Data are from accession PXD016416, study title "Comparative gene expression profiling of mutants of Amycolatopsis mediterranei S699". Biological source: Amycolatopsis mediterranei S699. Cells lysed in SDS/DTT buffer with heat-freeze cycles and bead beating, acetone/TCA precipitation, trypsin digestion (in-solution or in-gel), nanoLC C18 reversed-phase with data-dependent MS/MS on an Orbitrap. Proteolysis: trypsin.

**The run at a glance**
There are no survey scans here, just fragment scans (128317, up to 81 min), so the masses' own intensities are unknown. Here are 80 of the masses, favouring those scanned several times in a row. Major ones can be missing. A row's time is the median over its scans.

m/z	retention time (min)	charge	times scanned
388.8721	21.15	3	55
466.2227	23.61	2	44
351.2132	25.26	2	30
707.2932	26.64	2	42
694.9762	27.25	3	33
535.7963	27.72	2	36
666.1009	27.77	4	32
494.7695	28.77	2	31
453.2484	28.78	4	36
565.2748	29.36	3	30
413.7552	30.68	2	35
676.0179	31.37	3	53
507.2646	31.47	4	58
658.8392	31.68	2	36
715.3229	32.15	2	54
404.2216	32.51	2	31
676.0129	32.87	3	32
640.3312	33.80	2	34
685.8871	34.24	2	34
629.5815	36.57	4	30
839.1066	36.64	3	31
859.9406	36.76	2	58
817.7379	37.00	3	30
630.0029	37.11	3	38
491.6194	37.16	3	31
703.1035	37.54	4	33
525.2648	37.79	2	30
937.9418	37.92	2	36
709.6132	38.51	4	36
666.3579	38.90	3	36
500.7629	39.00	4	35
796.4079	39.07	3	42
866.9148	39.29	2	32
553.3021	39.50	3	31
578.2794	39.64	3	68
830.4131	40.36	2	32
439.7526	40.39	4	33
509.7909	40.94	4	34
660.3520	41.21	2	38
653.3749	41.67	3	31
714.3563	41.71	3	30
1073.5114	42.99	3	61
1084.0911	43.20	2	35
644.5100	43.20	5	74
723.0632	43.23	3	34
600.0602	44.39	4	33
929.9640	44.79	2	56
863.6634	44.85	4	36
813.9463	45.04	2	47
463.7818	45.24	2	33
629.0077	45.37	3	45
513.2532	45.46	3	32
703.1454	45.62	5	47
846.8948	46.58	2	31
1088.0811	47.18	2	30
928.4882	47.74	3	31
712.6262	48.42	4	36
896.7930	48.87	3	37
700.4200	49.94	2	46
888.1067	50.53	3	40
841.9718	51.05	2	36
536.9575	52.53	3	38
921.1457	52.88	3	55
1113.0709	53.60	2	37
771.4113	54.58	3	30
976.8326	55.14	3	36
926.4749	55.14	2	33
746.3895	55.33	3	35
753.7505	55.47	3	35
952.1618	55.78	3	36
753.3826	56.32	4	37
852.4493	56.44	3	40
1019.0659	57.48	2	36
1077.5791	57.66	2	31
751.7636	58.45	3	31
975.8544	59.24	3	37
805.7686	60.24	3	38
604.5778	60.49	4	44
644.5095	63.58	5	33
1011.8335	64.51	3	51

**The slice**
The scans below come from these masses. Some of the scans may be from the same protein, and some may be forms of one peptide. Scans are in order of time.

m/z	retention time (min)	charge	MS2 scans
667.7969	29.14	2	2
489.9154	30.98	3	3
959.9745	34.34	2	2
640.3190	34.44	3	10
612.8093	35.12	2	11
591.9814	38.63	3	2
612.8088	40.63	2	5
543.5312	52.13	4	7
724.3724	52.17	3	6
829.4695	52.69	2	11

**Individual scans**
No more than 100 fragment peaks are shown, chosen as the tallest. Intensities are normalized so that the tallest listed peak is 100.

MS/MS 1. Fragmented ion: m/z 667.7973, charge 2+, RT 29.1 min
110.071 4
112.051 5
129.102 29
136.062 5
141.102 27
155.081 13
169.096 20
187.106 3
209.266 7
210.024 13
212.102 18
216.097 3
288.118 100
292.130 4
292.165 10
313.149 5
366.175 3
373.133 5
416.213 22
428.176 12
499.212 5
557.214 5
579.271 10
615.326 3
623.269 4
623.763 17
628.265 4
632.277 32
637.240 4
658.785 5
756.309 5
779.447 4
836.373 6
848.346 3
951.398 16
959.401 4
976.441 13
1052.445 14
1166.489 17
Peptide: APNTDEQYKPGD (secure)
Identified fragments:
m/z 288.118: y3
m/z 416.213: y4
m/z 579.271: y5
m/z 836.373: y7
m/z 951.398: y8
m/z 1052.445: y9
m/z 1166.489: y10
m/z 632.277: y11²⁺
m/z 169.096: b2
m/z 499.212: b5
m/z 628.265: b6
m/z 756.309: b7
m/z 623.269: y11-H2O²⁺
m/z 623.763: y11-NH3²⁺
m/z 366.175: b4-H2O
m/z 141.102: a2
m/z 658.785: parent-H2O²⁺
m/z 155.081: int(PG)
m/z 212.102: int(PN)
m/z 216.097: int(NT)
m/z 292.130: int(QY)
m/z 292.165: int(YK)
m/z 313.149: int(PNT)
m/z 373.133: int(DEQ)
m/z 428.176: int(PNTD)
m/z 557.214: int(PNTDE)

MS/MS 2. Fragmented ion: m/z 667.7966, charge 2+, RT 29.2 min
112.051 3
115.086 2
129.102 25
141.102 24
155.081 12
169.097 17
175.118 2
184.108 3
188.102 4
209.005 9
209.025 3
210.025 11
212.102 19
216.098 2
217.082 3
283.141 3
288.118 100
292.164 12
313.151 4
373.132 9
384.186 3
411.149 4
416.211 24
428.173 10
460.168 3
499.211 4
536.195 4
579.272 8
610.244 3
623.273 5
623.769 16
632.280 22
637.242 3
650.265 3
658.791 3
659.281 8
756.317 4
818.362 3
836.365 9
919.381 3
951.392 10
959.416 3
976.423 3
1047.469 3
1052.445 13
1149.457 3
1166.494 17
The same precursor as scan 1 and at about the same time. The peaks in common include scan 1's y3, y4, y5, y7, y8, y9, y10 and y11²⁺.
Peptide: APNTDEQYKPGD (secure)
Identified fragments:
m/z 288.118: y3
m/z 416.211: y4
m/z 579.272: y5
m/z 836.365: y7
m/z 951.392: y8
m/z 1052.445: y9
m/z 1166.494: y10
m/z 632.280: y11²⁺
m/z 169.097: b2
m/z 283.141: b3
m/z 384.186: b4
m/z 499.211: b5
m/z 756.317: b7
m/z 919.381: b8
m/z 1047.469: b9
m/z 818.362: y7-H2O
m/z 1149.457: y10-NH3
m/z 623.273: y11-H2O²⁺
m/z 623.769: y11-NH3²⁺
m/z 610.244: b6-H2O
m/z 141.102: a2
m/z 658.791: parent-H2O²⁺
m/z 659.281: parent-NH3²⁺
m/z 155.081: int(PG)
m/z 184.108: int(PN-CO)
m/z 188.102: int(NT-CO)
m/z 212.102: int(PN)
m/z 216.098: int(NT)
m/z 217.082: int(TD)
m/z 292.164: int(YK)
m/z 313.151: int(PNT)
m/z 373.132: int(DEQ)
m/z 428.173: int(PNTD)
m/z 460.168: int(NTDE)
m/z 536.195: int(DEQY)

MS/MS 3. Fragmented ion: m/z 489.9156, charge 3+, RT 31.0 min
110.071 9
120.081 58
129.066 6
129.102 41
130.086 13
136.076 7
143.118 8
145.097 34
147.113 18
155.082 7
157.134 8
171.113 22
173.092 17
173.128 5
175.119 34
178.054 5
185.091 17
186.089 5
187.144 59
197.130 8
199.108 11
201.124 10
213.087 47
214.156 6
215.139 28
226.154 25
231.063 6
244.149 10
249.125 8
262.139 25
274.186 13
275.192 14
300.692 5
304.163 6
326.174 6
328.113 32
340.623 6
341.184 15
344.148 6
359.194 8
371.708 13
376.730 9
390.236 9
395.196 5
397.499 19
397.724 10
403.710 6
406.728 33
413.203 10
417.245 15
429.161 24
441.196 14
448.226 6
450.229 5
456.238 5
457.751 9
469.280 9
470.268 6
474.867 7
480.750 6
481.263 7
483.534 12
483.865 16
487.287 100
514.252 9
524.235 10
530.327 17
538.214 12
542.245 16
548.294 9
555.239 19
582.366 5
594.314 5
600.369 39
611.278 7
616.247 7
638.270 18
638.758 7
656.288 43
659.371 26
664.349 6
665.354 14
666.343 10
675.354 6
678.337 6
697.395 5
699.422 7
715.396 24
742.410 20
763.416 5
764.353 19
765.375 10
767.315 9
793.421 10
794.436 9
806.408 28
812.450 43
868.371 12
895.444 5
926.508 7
Peptide: TPDDLNPDLPKDK (secure)
Identified fragments:
m/z 147.113: y1
m/z 262.139: y2
m/z 390.236: y3
m/z 487.287: y4
m/z 244.149: y4²⁺
m/z 600.369: y5
m/z 300.692: y5²⁺
m/z 715.396: y6
m/z 812.450: y7
m/z 406.728: y7²⁺
m/z 199.108: b2
m/z 429.161: b4
m/z 542.245: b5
m/z 656.288: b6
m/z 868.371: b8
m/z 129.102: y1-H2O
m/z 130.086: y1-NH3
m/z 469.280: y4-H2O
m/z 582.366: y5-H2O
m/z 794.436: y7-H2O
m/z 397.724: y7-H2O²⁺
m/z 524.235: b5-H2O
m/z 171.113: a2
m/z 514.252: a5
m/z 328.113: int(PDD)
m/z 341.184: int(PKD)
m/z 441.196: int(PDDL)
m/z 555.239: int(PDDLN)
m/z 666.343: int(PDLPKD)

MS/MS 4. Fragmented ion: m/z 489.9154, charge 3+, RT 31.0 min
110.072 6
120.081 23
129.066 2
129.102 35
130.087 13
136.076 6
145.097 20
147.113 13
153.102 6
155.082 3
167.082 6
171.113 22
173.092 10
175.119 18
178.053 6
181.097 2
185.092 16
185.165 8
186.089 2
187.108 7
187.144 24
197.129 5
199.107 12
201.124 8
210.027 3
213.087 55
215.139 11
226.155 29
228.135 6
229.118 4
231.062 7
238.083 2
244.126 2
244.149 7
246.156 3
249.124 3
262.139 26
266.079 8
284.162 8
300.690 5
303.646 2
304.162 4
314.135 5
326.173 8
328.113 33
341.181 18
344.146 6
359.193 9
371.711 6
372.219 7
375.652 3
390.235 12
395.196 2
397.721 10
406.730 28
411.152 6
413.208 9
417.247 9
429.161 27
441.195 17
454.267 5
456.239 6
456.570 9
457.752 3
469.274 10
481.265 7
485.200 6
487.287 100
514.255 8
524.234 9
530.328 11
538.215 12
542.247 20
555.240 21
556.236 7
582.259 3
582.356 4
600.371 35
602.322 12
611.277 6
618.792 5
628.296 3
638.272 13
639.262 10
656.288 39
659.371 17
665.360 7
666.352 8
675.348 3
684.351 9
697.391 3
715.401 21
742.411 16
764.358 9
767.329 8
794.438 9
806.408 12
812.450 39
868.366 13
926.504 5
The same precursor as scan 3 and at about the same time. Recurring here: that scan's y3, y4, y4²⁺, y5, y5²⁺, y6, y7 and y7²⁺.
Peptide: TPDDLNPDLPKDK (secure)
Identified fragments:
m/z 147.113: y1
m/z 262.139: y2
m/z 390.235: y3
m/z 487.287: y4
m/z 244.149: y4²⁺
m/z 600.371: y5
m/z 300.690: y5²⁺
m/z 715.401: y6
m/z 812.450: y7
m/z 406.730: y7²⁺
m/z 926.504: y8
m/z 199.107: b2
m/z 314.135: b3
m/z 429.161: b4
m/z 542.247: b5
m/z 656.288: b6
m/z 868.366: b8
m/z 129.102: y1-H2O
m/z 130.087: y1-NH3
m/z 244.126: y2-H2O
m/z 372.219: y3-H2O
m/z 187.108: y3-NH3²⁺
m/z 469.274: y4-H2O
m/z 582.356: y5-H2O
m/z 697.391: y6-H2O
m/z 794.438: y7-H2O
m/z 397.721: y7-H2O²⁺
m/z 181.097: b2-H2O
m/z 411.152: b4-H2O
m/z 524.234: b5-H2O
m/z 638.272: b6-H2O
m/z 639.262: b6-NH3
m/z 171.113: a2
m/z 628.296: a6
m/z 185.092: int(PD-CO)
m/z 201.124: int(DL-CO)
m/z 213.087: int(PD)
m/z 226.155: int(PK)
m/z 228.135: int(LN)
m/z 229.118: int(DL)
m/z 231.062: int(DD)
m/z 326.173: int(PDL)
m/z 328.113: int(PDD)
m/z 341.181: int(PKD)
m/z 344.146: int(DDL)
m/z 441.195: int(PDDL)
m/z 454.267: int(DLPK)
m/z 555.240: int(PDDLN)

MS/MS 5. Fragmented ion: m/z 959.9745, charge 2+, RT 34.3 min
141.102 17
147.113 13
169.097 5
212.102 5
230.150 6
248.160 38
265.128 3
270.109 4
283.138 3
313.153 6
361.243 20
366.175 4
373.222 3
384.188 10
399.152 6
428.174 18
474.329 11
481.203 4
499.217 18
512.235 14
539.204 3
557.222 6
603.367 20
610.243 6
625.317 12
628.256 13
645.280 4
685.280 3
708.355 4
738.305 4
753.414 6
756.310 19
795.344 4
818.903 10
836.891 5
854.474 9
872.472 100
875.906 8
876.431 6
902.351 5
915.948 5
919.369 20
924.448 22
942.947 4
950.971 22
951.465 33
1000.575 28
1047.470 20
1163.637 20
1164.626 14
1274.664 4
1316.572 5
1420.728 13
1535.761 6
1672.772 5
Compared with scan 1, this peptide measures about 584.35 Da heavier. Recurring here: that scan's b2, b5, b6 and b7. Shifted by that mass: that scan's y3 to 872.472 (y8 here), y4 to 1000.575 (y9 here), y5 to 1163.637 (y10 here), y7 to 1420.728 (y12 here), y8 to 1535.761 (y13 here).
Peptide: APNTDEQYKPGDELLTK (secure)
Identified fragments:
m/z 147.113: y1
m/z 248.160: y2
m/z 361.243: y3
m/z 474.329: y4
m/z 603.367: y5
m/z 872.472: y8
m/z 1000.575: y9
m/z 1163.637: y10
m/z 1420.728: y12
m/z 1535.761: y13
m/z 818.903: y14²⁺
m/z 924.448: y16²⁺
m/z 169.097: b2
m/z 283.138: b3
m/z 384.188: b4
m/z 499.217: b5
m/z 628.256: b6
m/z 756.310: b7
m/z 919.369: b8
m/z 1047.470: b9
m/z 1316.572: b12
m/z 230.150: y2-H2O
m/z 854.474: y8-H2O
m/z 1274.664: y11-NH3
m/z 915.948: y16-NH3²⁺
m/z 265.128: b3-H2O
m/z 366.175: b4-H2O
m/z 481.203: b5-H2O
m/z 610.243: b6-H2O
m/z 738.305: b7-H2O
m/z 902.351: b8-NH3
m/z 141.102: a2
m/z 950.971: parent-H2O²⁺
m/z 951.465: parent-NH3²⁺
m/z 212.102: int(PN)
m/z 270.109: int(PGD)
m/z 313.153: int(PNT)
m/z 399.152: int(PGDE)
m/z 428.174: int(PNTD)
m/z 512.235: int(PGDEL)
m/z 557.222: int(PNTDE)
m/z 625.317: int(PGDELL)
m/z 685.280: int(PNTDEQ)

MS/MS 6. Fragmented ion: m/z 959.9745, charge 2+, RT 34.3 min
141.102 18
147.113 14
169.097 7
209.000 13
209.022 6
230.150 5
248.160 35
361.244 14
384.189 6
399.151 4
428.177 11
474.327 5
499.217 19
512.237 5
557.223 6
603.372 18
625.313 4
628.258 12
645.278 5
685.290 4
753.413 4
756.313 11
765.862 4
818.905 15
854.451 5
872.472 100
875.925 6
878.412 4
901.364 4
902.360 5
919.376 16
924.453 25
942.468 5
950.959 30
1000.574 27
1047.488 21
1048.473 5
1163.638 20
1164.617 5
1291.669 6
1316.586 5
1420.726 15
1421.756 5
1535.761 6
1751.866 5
The same precursor as scan 5 and at about the same time. Recurring here: scan 5's y5, y8, y9, y10, y12, y13, y14²⁺ and y16²⁺.
Peptide: APNTDEQYKPGDELLTK (secure)
Identified fragments:
m/z 147.113: y1
m/z 248.160: y2
m/z 361.244: y3
m/z 474.327: y4
m/z 603.372: y5
m/z 872.472: y8
m/z 1000.574: y9
m/z 1163.638: y10
m/z 1420.726: y12
m/z 1535.761: y13
m/z 818.905: y14²⁺
m/z 875.925: y15²⁺
m/z 924.453: y16²⁺
m/z 169.097: b2
m/z 384.189: b4
m/z 499.217: b5
m/z 628.258: b6
m/z 756.313: b7
m/z 919.376: b8
m/z 1047.488: b9
m/z 1316.586: b12
m/z 230.150: y2-H2O
m/z 854.451: y8-H2O
m/z 901.364: b8-H2O
m/z 902.360: b8-NH3
m/z 878.412: b16-NH3²⁺
m/z 141.102: a2
m/z 950.959: parent-H2O²⁺
m/z 399.151: int(PGDE)
m/z 428.177: int(PNTD)
m/z 512.237: int(PGDEL)
m/z 557.223: int(PNTDE)

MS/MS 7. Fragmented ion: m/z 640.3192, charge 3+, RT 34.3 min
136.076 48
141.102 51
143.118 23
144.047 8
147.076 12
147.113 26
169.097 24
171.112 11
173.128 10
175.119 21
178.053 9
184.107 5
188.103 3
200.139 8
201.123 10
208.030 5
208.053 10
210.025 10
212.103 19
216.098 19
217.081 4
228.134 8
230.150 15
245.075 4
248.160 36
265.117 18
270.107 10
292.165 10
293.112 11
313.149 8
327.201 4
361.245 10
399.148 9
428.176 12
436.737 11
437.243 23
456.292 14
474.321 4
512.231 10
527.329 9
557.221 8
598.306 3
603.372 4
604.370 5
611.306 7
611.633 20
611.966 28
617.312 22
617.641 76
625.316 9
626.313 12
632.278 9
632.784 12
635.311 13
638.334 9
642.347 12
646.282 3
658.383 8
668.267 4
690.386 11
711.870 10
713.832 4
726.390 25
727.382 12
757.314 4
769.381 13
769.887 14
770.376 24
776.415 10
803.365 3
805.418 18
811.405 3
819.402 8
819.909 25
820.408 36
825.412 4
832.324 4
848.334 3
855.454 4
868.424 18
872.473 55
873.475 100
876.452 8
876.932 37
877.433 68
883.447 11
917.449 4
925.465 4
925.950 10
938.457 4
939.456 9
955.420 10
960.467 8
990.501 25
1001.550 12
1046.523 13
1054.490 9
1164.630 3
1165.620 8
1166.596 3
The same neutral mass as scan 5, in a different charge state and at about the same time. The peaks in common include that scan's b2, y1, y2, y3, y5 and y8.
Peptide: APNTDEQYKPGDELLTK (probable)
Identified fragments:
m/z 147.113: y1
m/z 248.160: y2
m/z 361.245: y3
m/z 603.372: y5
m/z 872.473: y8
m/z 436.737: y8²⁺
m/z 169.097: b2
m/z 230.150: y2-H2O
m/z 855.454: y8-NH3
m/z 141.102: a2
m/z 136.076: Y immonium

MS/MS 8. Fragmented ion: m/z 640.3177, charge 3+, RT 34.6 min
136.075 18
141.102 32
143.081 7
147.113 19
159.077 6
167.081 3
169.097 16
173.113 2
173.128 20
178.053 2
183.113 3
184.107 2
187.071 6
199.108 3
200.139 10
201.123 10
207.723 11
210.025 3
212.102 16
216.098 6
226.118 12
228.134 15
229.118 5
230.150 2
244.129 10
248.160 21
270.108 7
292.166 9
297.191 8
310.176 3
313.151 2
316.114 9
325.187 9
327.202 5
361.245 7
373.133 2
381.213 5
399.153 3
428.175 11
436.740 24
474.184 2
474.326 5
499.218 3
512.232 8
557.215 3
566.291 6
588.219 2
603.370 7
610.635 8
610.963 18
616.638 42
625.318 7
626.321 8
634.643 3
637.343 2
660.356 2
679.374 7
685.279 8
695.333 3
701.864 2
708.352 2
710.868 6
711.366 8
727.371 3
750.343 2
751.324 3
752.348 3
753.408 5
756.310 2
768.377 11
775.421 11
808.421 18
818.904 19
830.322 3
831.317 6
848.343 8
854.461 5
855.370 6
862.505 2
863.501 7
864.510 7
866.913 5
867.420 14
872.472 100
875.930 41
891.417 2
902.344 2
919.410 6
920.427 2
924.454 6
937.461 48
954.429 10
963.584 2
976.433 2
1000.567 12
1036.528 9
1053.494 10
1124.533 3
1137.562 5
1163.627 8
The same neutral mass as scan 5, in a different charge state and at about the same time. Shared peaks include that scan's y3, y4, y5, y8, y9, y10, y14²⁺ and y16²⁺.
Peptide: APNTDEQYKPGDELLTK (secure)
Identified fragments:
m/z 147.113: y1
m/z 248.160: y2
m/z 361.245: y3
m/z 474.326: y4
m/z 603.370: y5
m/z 775.421: y7
m/z 872.472: y8
m/z 436.740: y8²⁺
m/z 1000.567: y9
m/z 1163.627: y10
m/z 710.868: y12²⁺
m/z 768.377: y13²⁺
m/z 818.904: y14²⁺
m/z 875.930: y15²⁺
m/z 924.454: y16²⁺
m/z 616.638: y16³⁺
m/z 169.097: b2
m/z 499.218: b5
m/z 756.310: b7
m/z 230.150: y2-H2O
m/z 854.461: y8-H2O
m/z 637.343: y11-H2O²⁺
m/z 701.864: y12-H2O²⁺
m/z 867.420: y15-NH3²⁺
m/z 902.344: b8-NH3
m/z 141.102: a2
m/z 634.643: parent-NH3³⁺
m/z 184.107: int(PN-CO)
m/z 212.102: int(PN)
m/z 216.098: int(NT)
m/z 270.108: int(PGD)
m/z 292.166: int(YK)
m/z 313.151: int(PNT)
m/z 373.133: int(DEQ)
m/z 399.153: int(PGDE)
m/z 428.175: int(PNTD)
m/z 474.184: int(TDEQ)
m/z 512.232: int(PGDEL)
m/z 625.318: int(PGDELL)
m/z 685.279: int(PNTDEQ)
m/z 136.075: Y immonium
m/z 711.366: y12²⁺+i
Another precursor seems to contribute: AATVEEINAAYK (2+), giving b2 143.081, b3 244.129, y2 310.176, y3 381.213, y5 566.291, y6 679.374, y7 808.421, y8 937.461, y9 1036.528

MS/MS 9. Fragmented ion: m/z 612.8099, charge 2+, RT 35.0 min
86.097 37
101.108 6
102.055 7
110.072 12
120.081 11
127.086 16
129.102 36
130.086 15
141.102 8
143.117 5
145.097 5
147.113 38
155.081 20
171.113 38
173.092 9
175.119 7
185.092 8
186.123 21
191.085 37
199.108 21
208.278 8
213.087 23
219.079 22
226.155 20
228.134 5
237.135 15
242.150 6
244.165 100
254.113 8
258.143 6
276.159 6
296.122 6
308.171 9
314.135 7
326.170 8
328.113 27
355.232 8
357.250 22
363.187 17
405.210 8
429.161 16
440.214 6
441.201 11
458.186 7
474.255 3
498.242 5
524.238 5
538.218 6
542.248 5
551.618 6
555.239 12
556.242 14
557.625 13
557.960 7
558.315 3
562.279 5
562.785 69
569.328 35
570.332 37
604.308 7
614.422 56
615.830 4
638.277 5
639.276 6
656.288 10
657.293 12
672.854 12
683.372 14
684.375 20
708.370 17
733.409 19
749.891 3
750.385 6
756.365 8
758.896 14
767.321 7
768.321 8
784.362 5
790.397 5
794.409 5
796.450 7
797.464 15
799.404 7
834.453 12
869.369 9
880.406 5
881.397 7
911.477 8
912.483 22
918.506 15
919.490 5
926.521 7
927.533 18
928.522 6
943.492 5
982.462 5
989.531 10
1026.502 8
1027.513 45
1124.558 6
Compared with scan 4, the neutral mass is about 243.12 Da lighter. The peaks in common include scan 4's b2, b3, b4, b5, b6 and y1. Moved by the same mass: scan 4's y4 to 244.165 (y2 here), y5 to 357.250 (y3 here), y7 to 569.328 (y5 here), y8 to 683.372 (y6 here).
Peptide: TPDDLNPDLPK (secure)
Identified fragments:
m/z 147.113: y1
m/z 244.165: y2
m/z 357.250: y3
m/z 569.328: y5
m/z 683.372: y6
m/z 796.450: y7
m/z 911.477: y8
m/z 1026.502: y9
m/z 562.279: y10²⁺
m/z 199.108: b2
m/z 314.135: b3
m/z 429.161: b4
m/z 542.248: b5
m/z 656.288: b6
m/z 129.102: y1-H2O
m/z 130.086: y1-NH3
m/z 226.155: y2-H2O
m/z 276.159: y5-H2O²⁺
m/z 296.122: b3-H2O
m/z 524.238: b5-H2O
m/z 638.277: b6-H2O
m/z 171.113: a2
m/z 326.170: int(PDL)
m/z 328.113: int(PDD)
m/z 440.214: int(DLNP)
m/z 458.186: int(DDLN)
m/z 555.239: int(PDDLN)
m/z 86.097: L/I immonium
m/z 101.108: K immonium

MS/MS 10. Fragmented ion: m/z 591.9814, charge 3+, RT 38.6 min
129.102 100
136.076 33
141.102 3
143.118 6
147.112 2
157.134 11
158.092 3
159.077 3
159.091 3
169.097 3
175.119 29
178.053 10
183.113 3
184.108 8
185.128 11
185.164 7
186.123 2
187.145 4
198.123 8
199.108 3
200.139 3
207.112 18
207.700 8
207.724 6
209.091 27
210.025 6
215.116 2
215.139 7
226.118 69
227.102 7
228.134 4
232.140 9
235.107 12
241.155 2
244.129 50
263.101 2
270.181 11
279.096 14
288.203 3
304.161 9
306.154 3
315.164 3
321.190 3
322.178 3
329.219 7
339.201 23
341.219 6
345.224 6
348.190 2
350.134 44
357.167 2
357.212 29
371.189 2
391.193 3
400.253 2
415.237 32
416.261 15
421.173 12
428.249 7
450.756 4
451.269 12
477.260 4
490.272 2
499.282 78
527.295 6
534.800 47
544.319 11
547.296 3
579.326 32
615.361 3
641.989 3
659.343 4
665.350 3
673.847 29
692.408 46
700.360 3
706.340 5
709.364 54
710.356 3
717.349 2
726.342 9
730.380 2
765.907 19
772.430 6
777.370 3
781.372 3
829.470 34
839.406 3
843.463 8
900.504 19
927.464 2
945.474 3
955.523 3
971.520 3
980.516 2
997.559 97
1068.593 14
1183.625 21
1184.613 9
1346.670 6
Peptide: DKIAYDAPAHLQYLR (secure)
Identified fragments:
m/z 175.119: y1
m/z 288.203: y2
m/z 451.269: y3
m/z 579.326: y4
m/z 692.408: y5
m/z 829.470: y6
m/z 415.237: y6²⁺
m/z 900.504: y7
m/z 450.756: y7²⁺
m/z 997.559: y8
m/z 499.282: y8²⁺
m/z 1068.593: y9
m/z 534.800: y9²⁺
m/z 1183.625: y10
m/z 673.847: y11²⁺
m/z 709.364: y12²⁺
m/z 765.907: y13²⁺
m/z 244.129: b2
m/z 357.212: b3
m/z 428.249: b4
m/z 706.340: b6
m/z 777.370: b7
m/z 945.474: b9
m/z 158.092: y1-NH3
m/z 700.360: y12-H2O²⁺
m/z 226.118: b2-H2O
m/z 227.102: b2-NH3
m/z 339.201: b3-H2O
m/z 927.464: b9-H2O
m/z 329.219: a3
m/z 400.253: a4
m/z 141.102: int(AP-CO)
m/z 157.134: int(IA-CO)
m/z 169.097: int(AP)
m/z 185.128: int(IA)
m/z 207.112: int(AY-CO)
m/z 235.107: int(AY)
m/z 279.096: int(YD)
m/z 306.154: int(PAH)
m/z 348.190: int(IAY)
m/z 350.134: int(AYD)
m/z 421.173: int(AYDA)
m/z 547.296: int(PAHLQ)
m/z 136.076: Y immonium

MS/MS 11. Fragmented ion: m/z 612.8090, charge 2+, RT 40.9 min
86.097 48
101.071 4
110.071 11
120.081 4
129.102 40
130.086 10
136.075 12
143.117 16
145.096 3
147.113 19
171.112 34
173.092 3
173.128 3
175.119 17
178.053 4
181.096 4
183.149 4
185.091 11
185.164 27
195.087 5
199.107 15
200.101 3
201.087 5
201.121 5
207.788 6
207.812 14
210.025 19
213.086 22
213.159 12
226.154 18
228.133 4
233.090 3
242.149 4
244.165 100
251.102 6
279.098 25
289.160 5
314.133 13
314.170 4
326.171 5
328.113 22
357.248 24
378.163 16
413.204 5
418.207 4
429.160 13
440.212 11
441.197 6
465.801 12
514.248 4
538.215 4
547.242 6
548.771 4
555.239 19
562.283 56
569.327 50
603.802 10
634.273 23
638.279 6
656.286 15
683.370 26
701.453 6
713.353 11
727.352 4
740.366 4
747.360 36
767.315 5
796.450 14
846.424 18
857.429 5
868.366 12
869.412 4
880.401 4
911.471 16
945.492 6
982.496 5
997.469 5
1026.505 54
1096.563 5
Same precursor as scan 9, but 6 min later. Shared peaks include scan 9's y2, y3, y5, y6, y7, y8, y9 and y10²⁺.
Peptide: TPDDLNPDLPK (secure)
Identified fragments:
m/z 147.113: y1
m/z 244.165: y2
m/z 357.248: y3
m/z 569.327: y5
m/z 683.370: y6
m/z 796.450: y7
m/z 911.471: y8
m/z 1026.505: y9
m/z 562.283: y10²⁺
m/z 199.107: b2
m/z 314.133: b3
m/z 429.160: b4
m/z 656.286: b6
m/z 868.366: b8
m/z 129.102: y1-H2O
m/z 130.086: y1-NH3
m/z 226.154: y2-H2O
m/z 181.096: b2-H2O
m/z 638.279: b6-H2O
m/z 171.112: a2
m/z 603.802: parent-H2O²⁺
m/z 185.091: int(PD-CO)
m/z 213.086: int(PD)
m/z 228.133: int(LN)
m/z 326.171: int(PDL)
m/z 328.113: int(PDD)
m/z 440.212: int(DLNP)
m/z 441.197: int(PDDL)
m/z 555.239: int(PDDLN)
m/z 86.097: L/I immonium

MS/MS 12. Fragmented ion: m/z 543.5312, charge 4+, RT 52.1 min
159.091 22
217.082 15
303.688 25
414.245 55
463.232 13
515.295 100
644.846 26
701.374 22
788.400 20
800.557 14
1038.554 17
Peptide: NPDEATALAHLLHSWTAAPR (probable)
Identified fragments:
m/z 414.245: y4
m/z 515.295: y5
m/z 701.374: y6
m/z 788.400: y7
m/z 463.232: y8²⁺
m/z 1038.554: y9
m/z 644.846: y11²⁺
m/z 159.091: W immonium

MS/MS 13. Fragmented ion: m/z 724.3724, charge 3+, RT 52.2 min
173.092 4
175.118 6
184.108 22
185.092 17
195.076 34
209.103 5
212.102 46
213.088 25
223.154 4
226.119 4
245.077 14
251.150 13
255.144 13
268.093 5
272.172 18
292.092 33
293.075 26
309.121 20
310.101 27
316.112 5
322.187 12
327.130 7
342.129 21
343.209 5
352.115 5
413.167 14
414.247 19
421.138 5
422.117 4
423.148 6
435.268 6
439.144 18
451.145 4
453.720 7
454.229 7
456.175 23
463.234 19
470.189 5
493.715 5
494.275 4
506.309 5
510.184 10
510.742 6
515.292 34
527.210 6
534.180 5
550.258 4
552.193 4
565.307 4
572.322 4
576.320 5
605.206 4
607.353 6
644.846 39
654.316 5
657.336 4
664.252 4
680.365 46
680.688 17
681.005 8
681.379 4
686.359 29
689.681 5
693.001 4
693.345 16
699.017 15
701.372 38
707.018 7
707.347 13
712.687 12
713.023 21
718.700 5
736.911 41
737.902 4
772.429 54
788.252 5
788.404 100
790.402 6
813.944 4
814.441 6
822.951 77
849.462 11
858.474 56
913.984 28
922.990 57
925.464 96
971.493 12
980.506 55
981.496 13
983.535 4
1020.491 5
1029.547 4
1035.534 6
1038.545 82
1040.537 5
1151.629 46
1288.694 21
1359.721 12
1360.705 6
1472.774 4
The same neutral mass as scan 12, in a different charge state and at about the same time. Recurring here: that scan's y4, y5, y6, y7, y8²⁺, y9 and y11²⁺.
Peptide: NPDEATALAHLLHSWTAAPR (secure)
Identified fragments:
m/z 175.118: y1
m/z 272.172: y2
m/z 343.209: y3
m/z 414.247: y4
m/z 515.292: y5
m/z 701.372: y6
m/z 788.404: y7
m/z 925.464: y8
m/z 463.234: y8²⁺
m/z 1038.545: y9
m/z 1151.629: y10
m/z 576.320: y10²⁺
m/z 1288.694: y11
m/z 644.846: y11²⁺
m/z 1359.721: y12
m/z 680.365: y12²⁺
m/z 736.911: y13²⁺
m/z 772.429: y14²⁺
m/z 822.951: y15²⁺
m/z 858.474: y16²⁺
m/z 922.990: y17²⁺
m/z 980.506: y18²⁺
m/z 686.359: y19³⁺
m/z 212.102: b2
m/z 327.130: b3
m/z 456.175: b4
m/z 527.210: b5
m/z 510.742: b10²⁺
m/z 255.144: y2-NH3
m/z 454.229: y8-H2O²⁺
m/z 813.944: y15-H2O²⁺
m/z 814.441: y15-NH3²⁺
m/z 849.462: y16-H2O²⁺
m/z 913.984: y17-H2O²⁺
m/z 971.493: y18-H2O²⁺
m/z 195.076: b2-NH3
m/z 309.121: b3-H2O
m/z 310.101: b3-NH3
m/z 439.144: b4-NH3
m/z 510.184: b5-NH3
m/z 184.108: a2
m/z 718.700: parent-NH3³⁺
m/z 173.092: int(AT)
m/z 185.092: int(PD-CO)
m/z 209.103: int(AH)
m/z 213.088: int(PD)
m/z 223.154: int(HL-CO)
m/z 245.077: int(DE)
m/z 251.150: int(HL)
m/z 316.112: int(DEA)
m/z 322.187: int(LAH)
m/z 342.129: int(PDE)
m/z 413.167: int(PDEA)
m/z 435.268: int(LAHL)

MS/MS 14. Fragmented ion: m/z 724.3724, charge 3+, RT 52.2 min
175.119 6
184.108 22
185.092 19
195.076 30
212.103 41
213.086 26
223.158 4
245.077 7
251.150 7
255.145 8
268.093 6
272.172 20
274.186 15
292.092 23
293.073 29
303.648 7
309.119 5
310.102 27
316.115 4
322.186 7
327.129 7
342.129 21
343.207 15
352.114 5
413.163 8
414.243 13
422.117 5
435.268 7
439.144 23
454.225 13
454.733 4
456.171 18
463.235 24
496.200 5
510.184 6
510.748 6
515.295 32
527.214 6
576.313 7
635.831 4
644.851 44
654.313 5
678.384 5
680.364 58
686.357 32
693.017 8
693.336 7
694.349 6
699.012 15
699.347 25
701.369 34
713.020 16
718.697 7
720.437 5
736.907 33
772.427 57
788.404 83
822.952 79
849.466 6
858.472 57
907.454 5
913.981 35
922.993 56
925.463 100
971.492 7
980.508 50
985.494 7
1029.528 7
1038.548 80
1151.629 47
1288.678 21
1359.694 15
Same precursor as scan 13 and at about the same time. Shared peaks include scan 13's y12²⁺, y13²⁺, y14²⁺, y15²⁺, y16²⁺, y17²⁺, y18²⁺ and y19³⁺.
Peptide: NPDEATALAHLLHSWTAAPR (secure)
Identified fragments:
m/z 175.119: y1
m/z 272.172: y2
m/z 343.207: y3
m/z 414.243: y4
m/z 515.295: y5
m/z 701.369: y6
m/z 788.404: y7
m/z 925.463: y8
m/z 463.235: y8²⁺
m/z 1038.548: y9
m/z 1151.629: y10
m/z 576.313: y10²⁺
m/z 1288.678: y11
m/z 644.851: y11²⁺
m/z 680.364: y12²⁺
m/z 736.907: y13²⁺
m/z 772.427: y14²⁺
m/z 822.952: y15²⁺
m/z 858.472: y16²⁺
m/z 922.993: y17²⁺
m/z 980.508: y18²⁺
m/z 686.357: y19³⁺
m/z 212.103: b2
m/z 327.129: b3
m/z 456.171: b4
m/z 527.214: b5
m/z 510.748: b10²⁺
m/z 255.145: y2-NH3
m/z 907.454: y8-H2O
m/z 454.225: y8-H2O²⁺
m/z 849.466: y16-H2O²⁺
m/z 913.981: y17-H2O²⁺
m/z 971.492: y18-H2O²⁺
m/z 195.076: b2-NH3
m/z 309.119: b3-H2O
m/z 310.102: b3-NH3
m/z 439.144: b4-NH3
m/z 510.184: b5-NH3
m/z 184.108: a2
m/z 718.697: parent-NH3³⁺
m/z 185.092: int(PD-CO)
m/z 213.086: int(PD)
m/z 245.077: int(DE)
m/z 251.150: int(HL)
m/z 316.115: int(DEA)
m/z 322.186: int(LAH)
m/z 342.129: int(PDE)
m/z 435.268: int(LAHL)

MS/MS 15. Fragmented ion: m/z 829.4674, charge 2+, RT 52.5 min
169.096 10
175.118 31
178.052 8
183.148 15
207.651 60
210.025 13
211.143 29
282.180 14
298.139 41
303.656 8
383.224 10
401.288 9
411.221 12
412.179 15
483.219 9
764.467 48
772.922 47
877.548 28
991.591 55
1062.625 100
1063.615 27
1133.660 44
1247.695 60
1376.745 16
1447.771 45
Peptide: LPAENAANISYLLLR (secure)
Identified fragments:
m/z 175.118: y1
m/z 401.288: y3
m/z 764.467: y6
m/z 877.548: y7
m/z 991.591: y8
m/z 1062.625: y9
m/z 1133.660: y10
m/z 1247.695: y11
m/z 1376.745: y12
m/z 1447.771: y13
m/z 772.922: y14²⁺
m/z 211.143: b2
m/z 282.180: b3
m/z 411.221: b4
m/z 183.148: a2
m/z 383.224: a4
m/z 169.096: int(PA)
m/z 298.139: int(PAE)
m/z 412.179: int(PAEN)
m/z 483.219: int(PAENA)

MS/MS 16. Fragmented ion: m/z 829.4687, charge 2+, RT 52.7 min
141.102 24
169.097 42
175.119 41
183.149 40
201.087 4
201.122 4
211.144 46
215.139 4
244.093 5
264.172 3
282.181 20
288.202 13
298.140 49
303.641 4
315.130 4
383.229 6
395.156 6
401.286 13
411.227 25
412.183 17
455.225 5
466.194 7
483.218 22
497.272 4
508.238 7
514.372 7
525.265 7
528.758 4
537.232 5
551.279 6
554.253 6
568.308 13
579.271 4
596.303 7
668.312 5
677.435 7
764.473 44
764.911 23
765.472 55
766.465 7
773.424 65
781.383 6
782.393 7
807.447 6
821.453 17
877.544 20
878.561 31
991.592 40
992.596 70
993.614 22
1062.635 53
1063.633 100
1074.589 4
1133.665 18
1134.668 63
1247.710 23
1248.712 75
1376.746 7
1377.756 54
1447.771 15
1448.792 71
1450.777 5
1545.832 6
The same precursor as scan 15 and at about the same time. The peaks in common include scan 15's y1, y3, y7, y8, y9, y10, y11 and y12.
Peptide: LPAENAANISYLLLR (secure)
Identified fragments:
m/z 175.119: y1
m/z 288.202: y2
m/z 401.286: y3
m/z 514.372: y4
m/z 677.435: y5
m/z 877.544: y7
m/z 991.592: y8
m/z 1062.635: y9
m/z 1133.665: y10
m/z 1247.710: y11
m/z 1376.746: y12
m/z 211.144: b2
m/z 282.181: b3
m/z 411.227: b4
m/z 525.265: b5
m/z 596.303: b6
m/z 781.383: b8
m/z 264.172: b3-H2O
m/z 508.238: b5-NH3
m/z 579.271: b6-NH3
m/z 183.149: a2
m/z 383.229: a4
m/z 497.272: a5
m/z 568.308: a6
m/z 298.140: int(PAE)
m/z 315.130: int(AEN)
m/z 412.183: int(PAEN)
m/z 483.218: int(PAENA)
m/z 554.253: int(PAENAA)

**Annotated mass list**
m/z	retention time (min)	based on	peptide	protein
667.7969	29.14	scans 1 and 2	APNTDEQYKPGD	Prealbumin-like fold domain-containing protein (A0A9R0P5Q8)
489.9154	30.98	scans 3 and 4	TPDDLNPDLPKDK	Prealbumin-like fold domain-containing protein (A0A9R0P5Q8)
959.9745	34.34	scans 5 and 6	APNTDEQYKPGDELLTK	Prealbumin-like fold domain-containing protein (A0A9R0P5Q8)
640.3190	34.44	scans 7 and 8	APNTDEQYKPGDELLTK	Prealbumin-like fold domain-containing protein (A0A9R0P5Q8)
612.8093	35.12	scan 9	TPDDLNPDLPK	Prealbumin-like fold domain-containing protein (A0A9R0P5Q8)
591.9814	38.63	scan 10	DKIAYDAPAHLQYLR	Prealbumin-like fold domain-containing protein (A0A9R0P5Q8)
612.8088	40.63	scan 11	TPDDLNPDLPK	Prealbumin-like fold domain-containing protein (A0A9R0P5Q8)
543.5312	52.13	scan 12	NPDEATALAHLLHSWTAAPR	Prealbumin-like fold domain-containing protein (A0A9R0P5Q8)
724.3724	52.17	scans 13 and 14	NPDEATALAHLLHSWTAAPR	Prealbumin-like fold domain-containing protein (A0A9R0P5Q8)
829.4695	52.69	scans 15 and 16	LPAENAANISYLLLR	Prealbumin-like fold domain-containing protein (A0A9R0P5Q8)

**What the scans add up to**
- Scans 1, 2, 3, 4, 5, 6, 7, 8, 9, 10, 11, 12, 13, 14, 15 and 16: 7 peptides of Prealbumin-like fold domain-containing protein (RAM_41670, A0A9R0P5Q8). These scans cover residues 77-93, 98-112 and 118-163 of its 486 residues.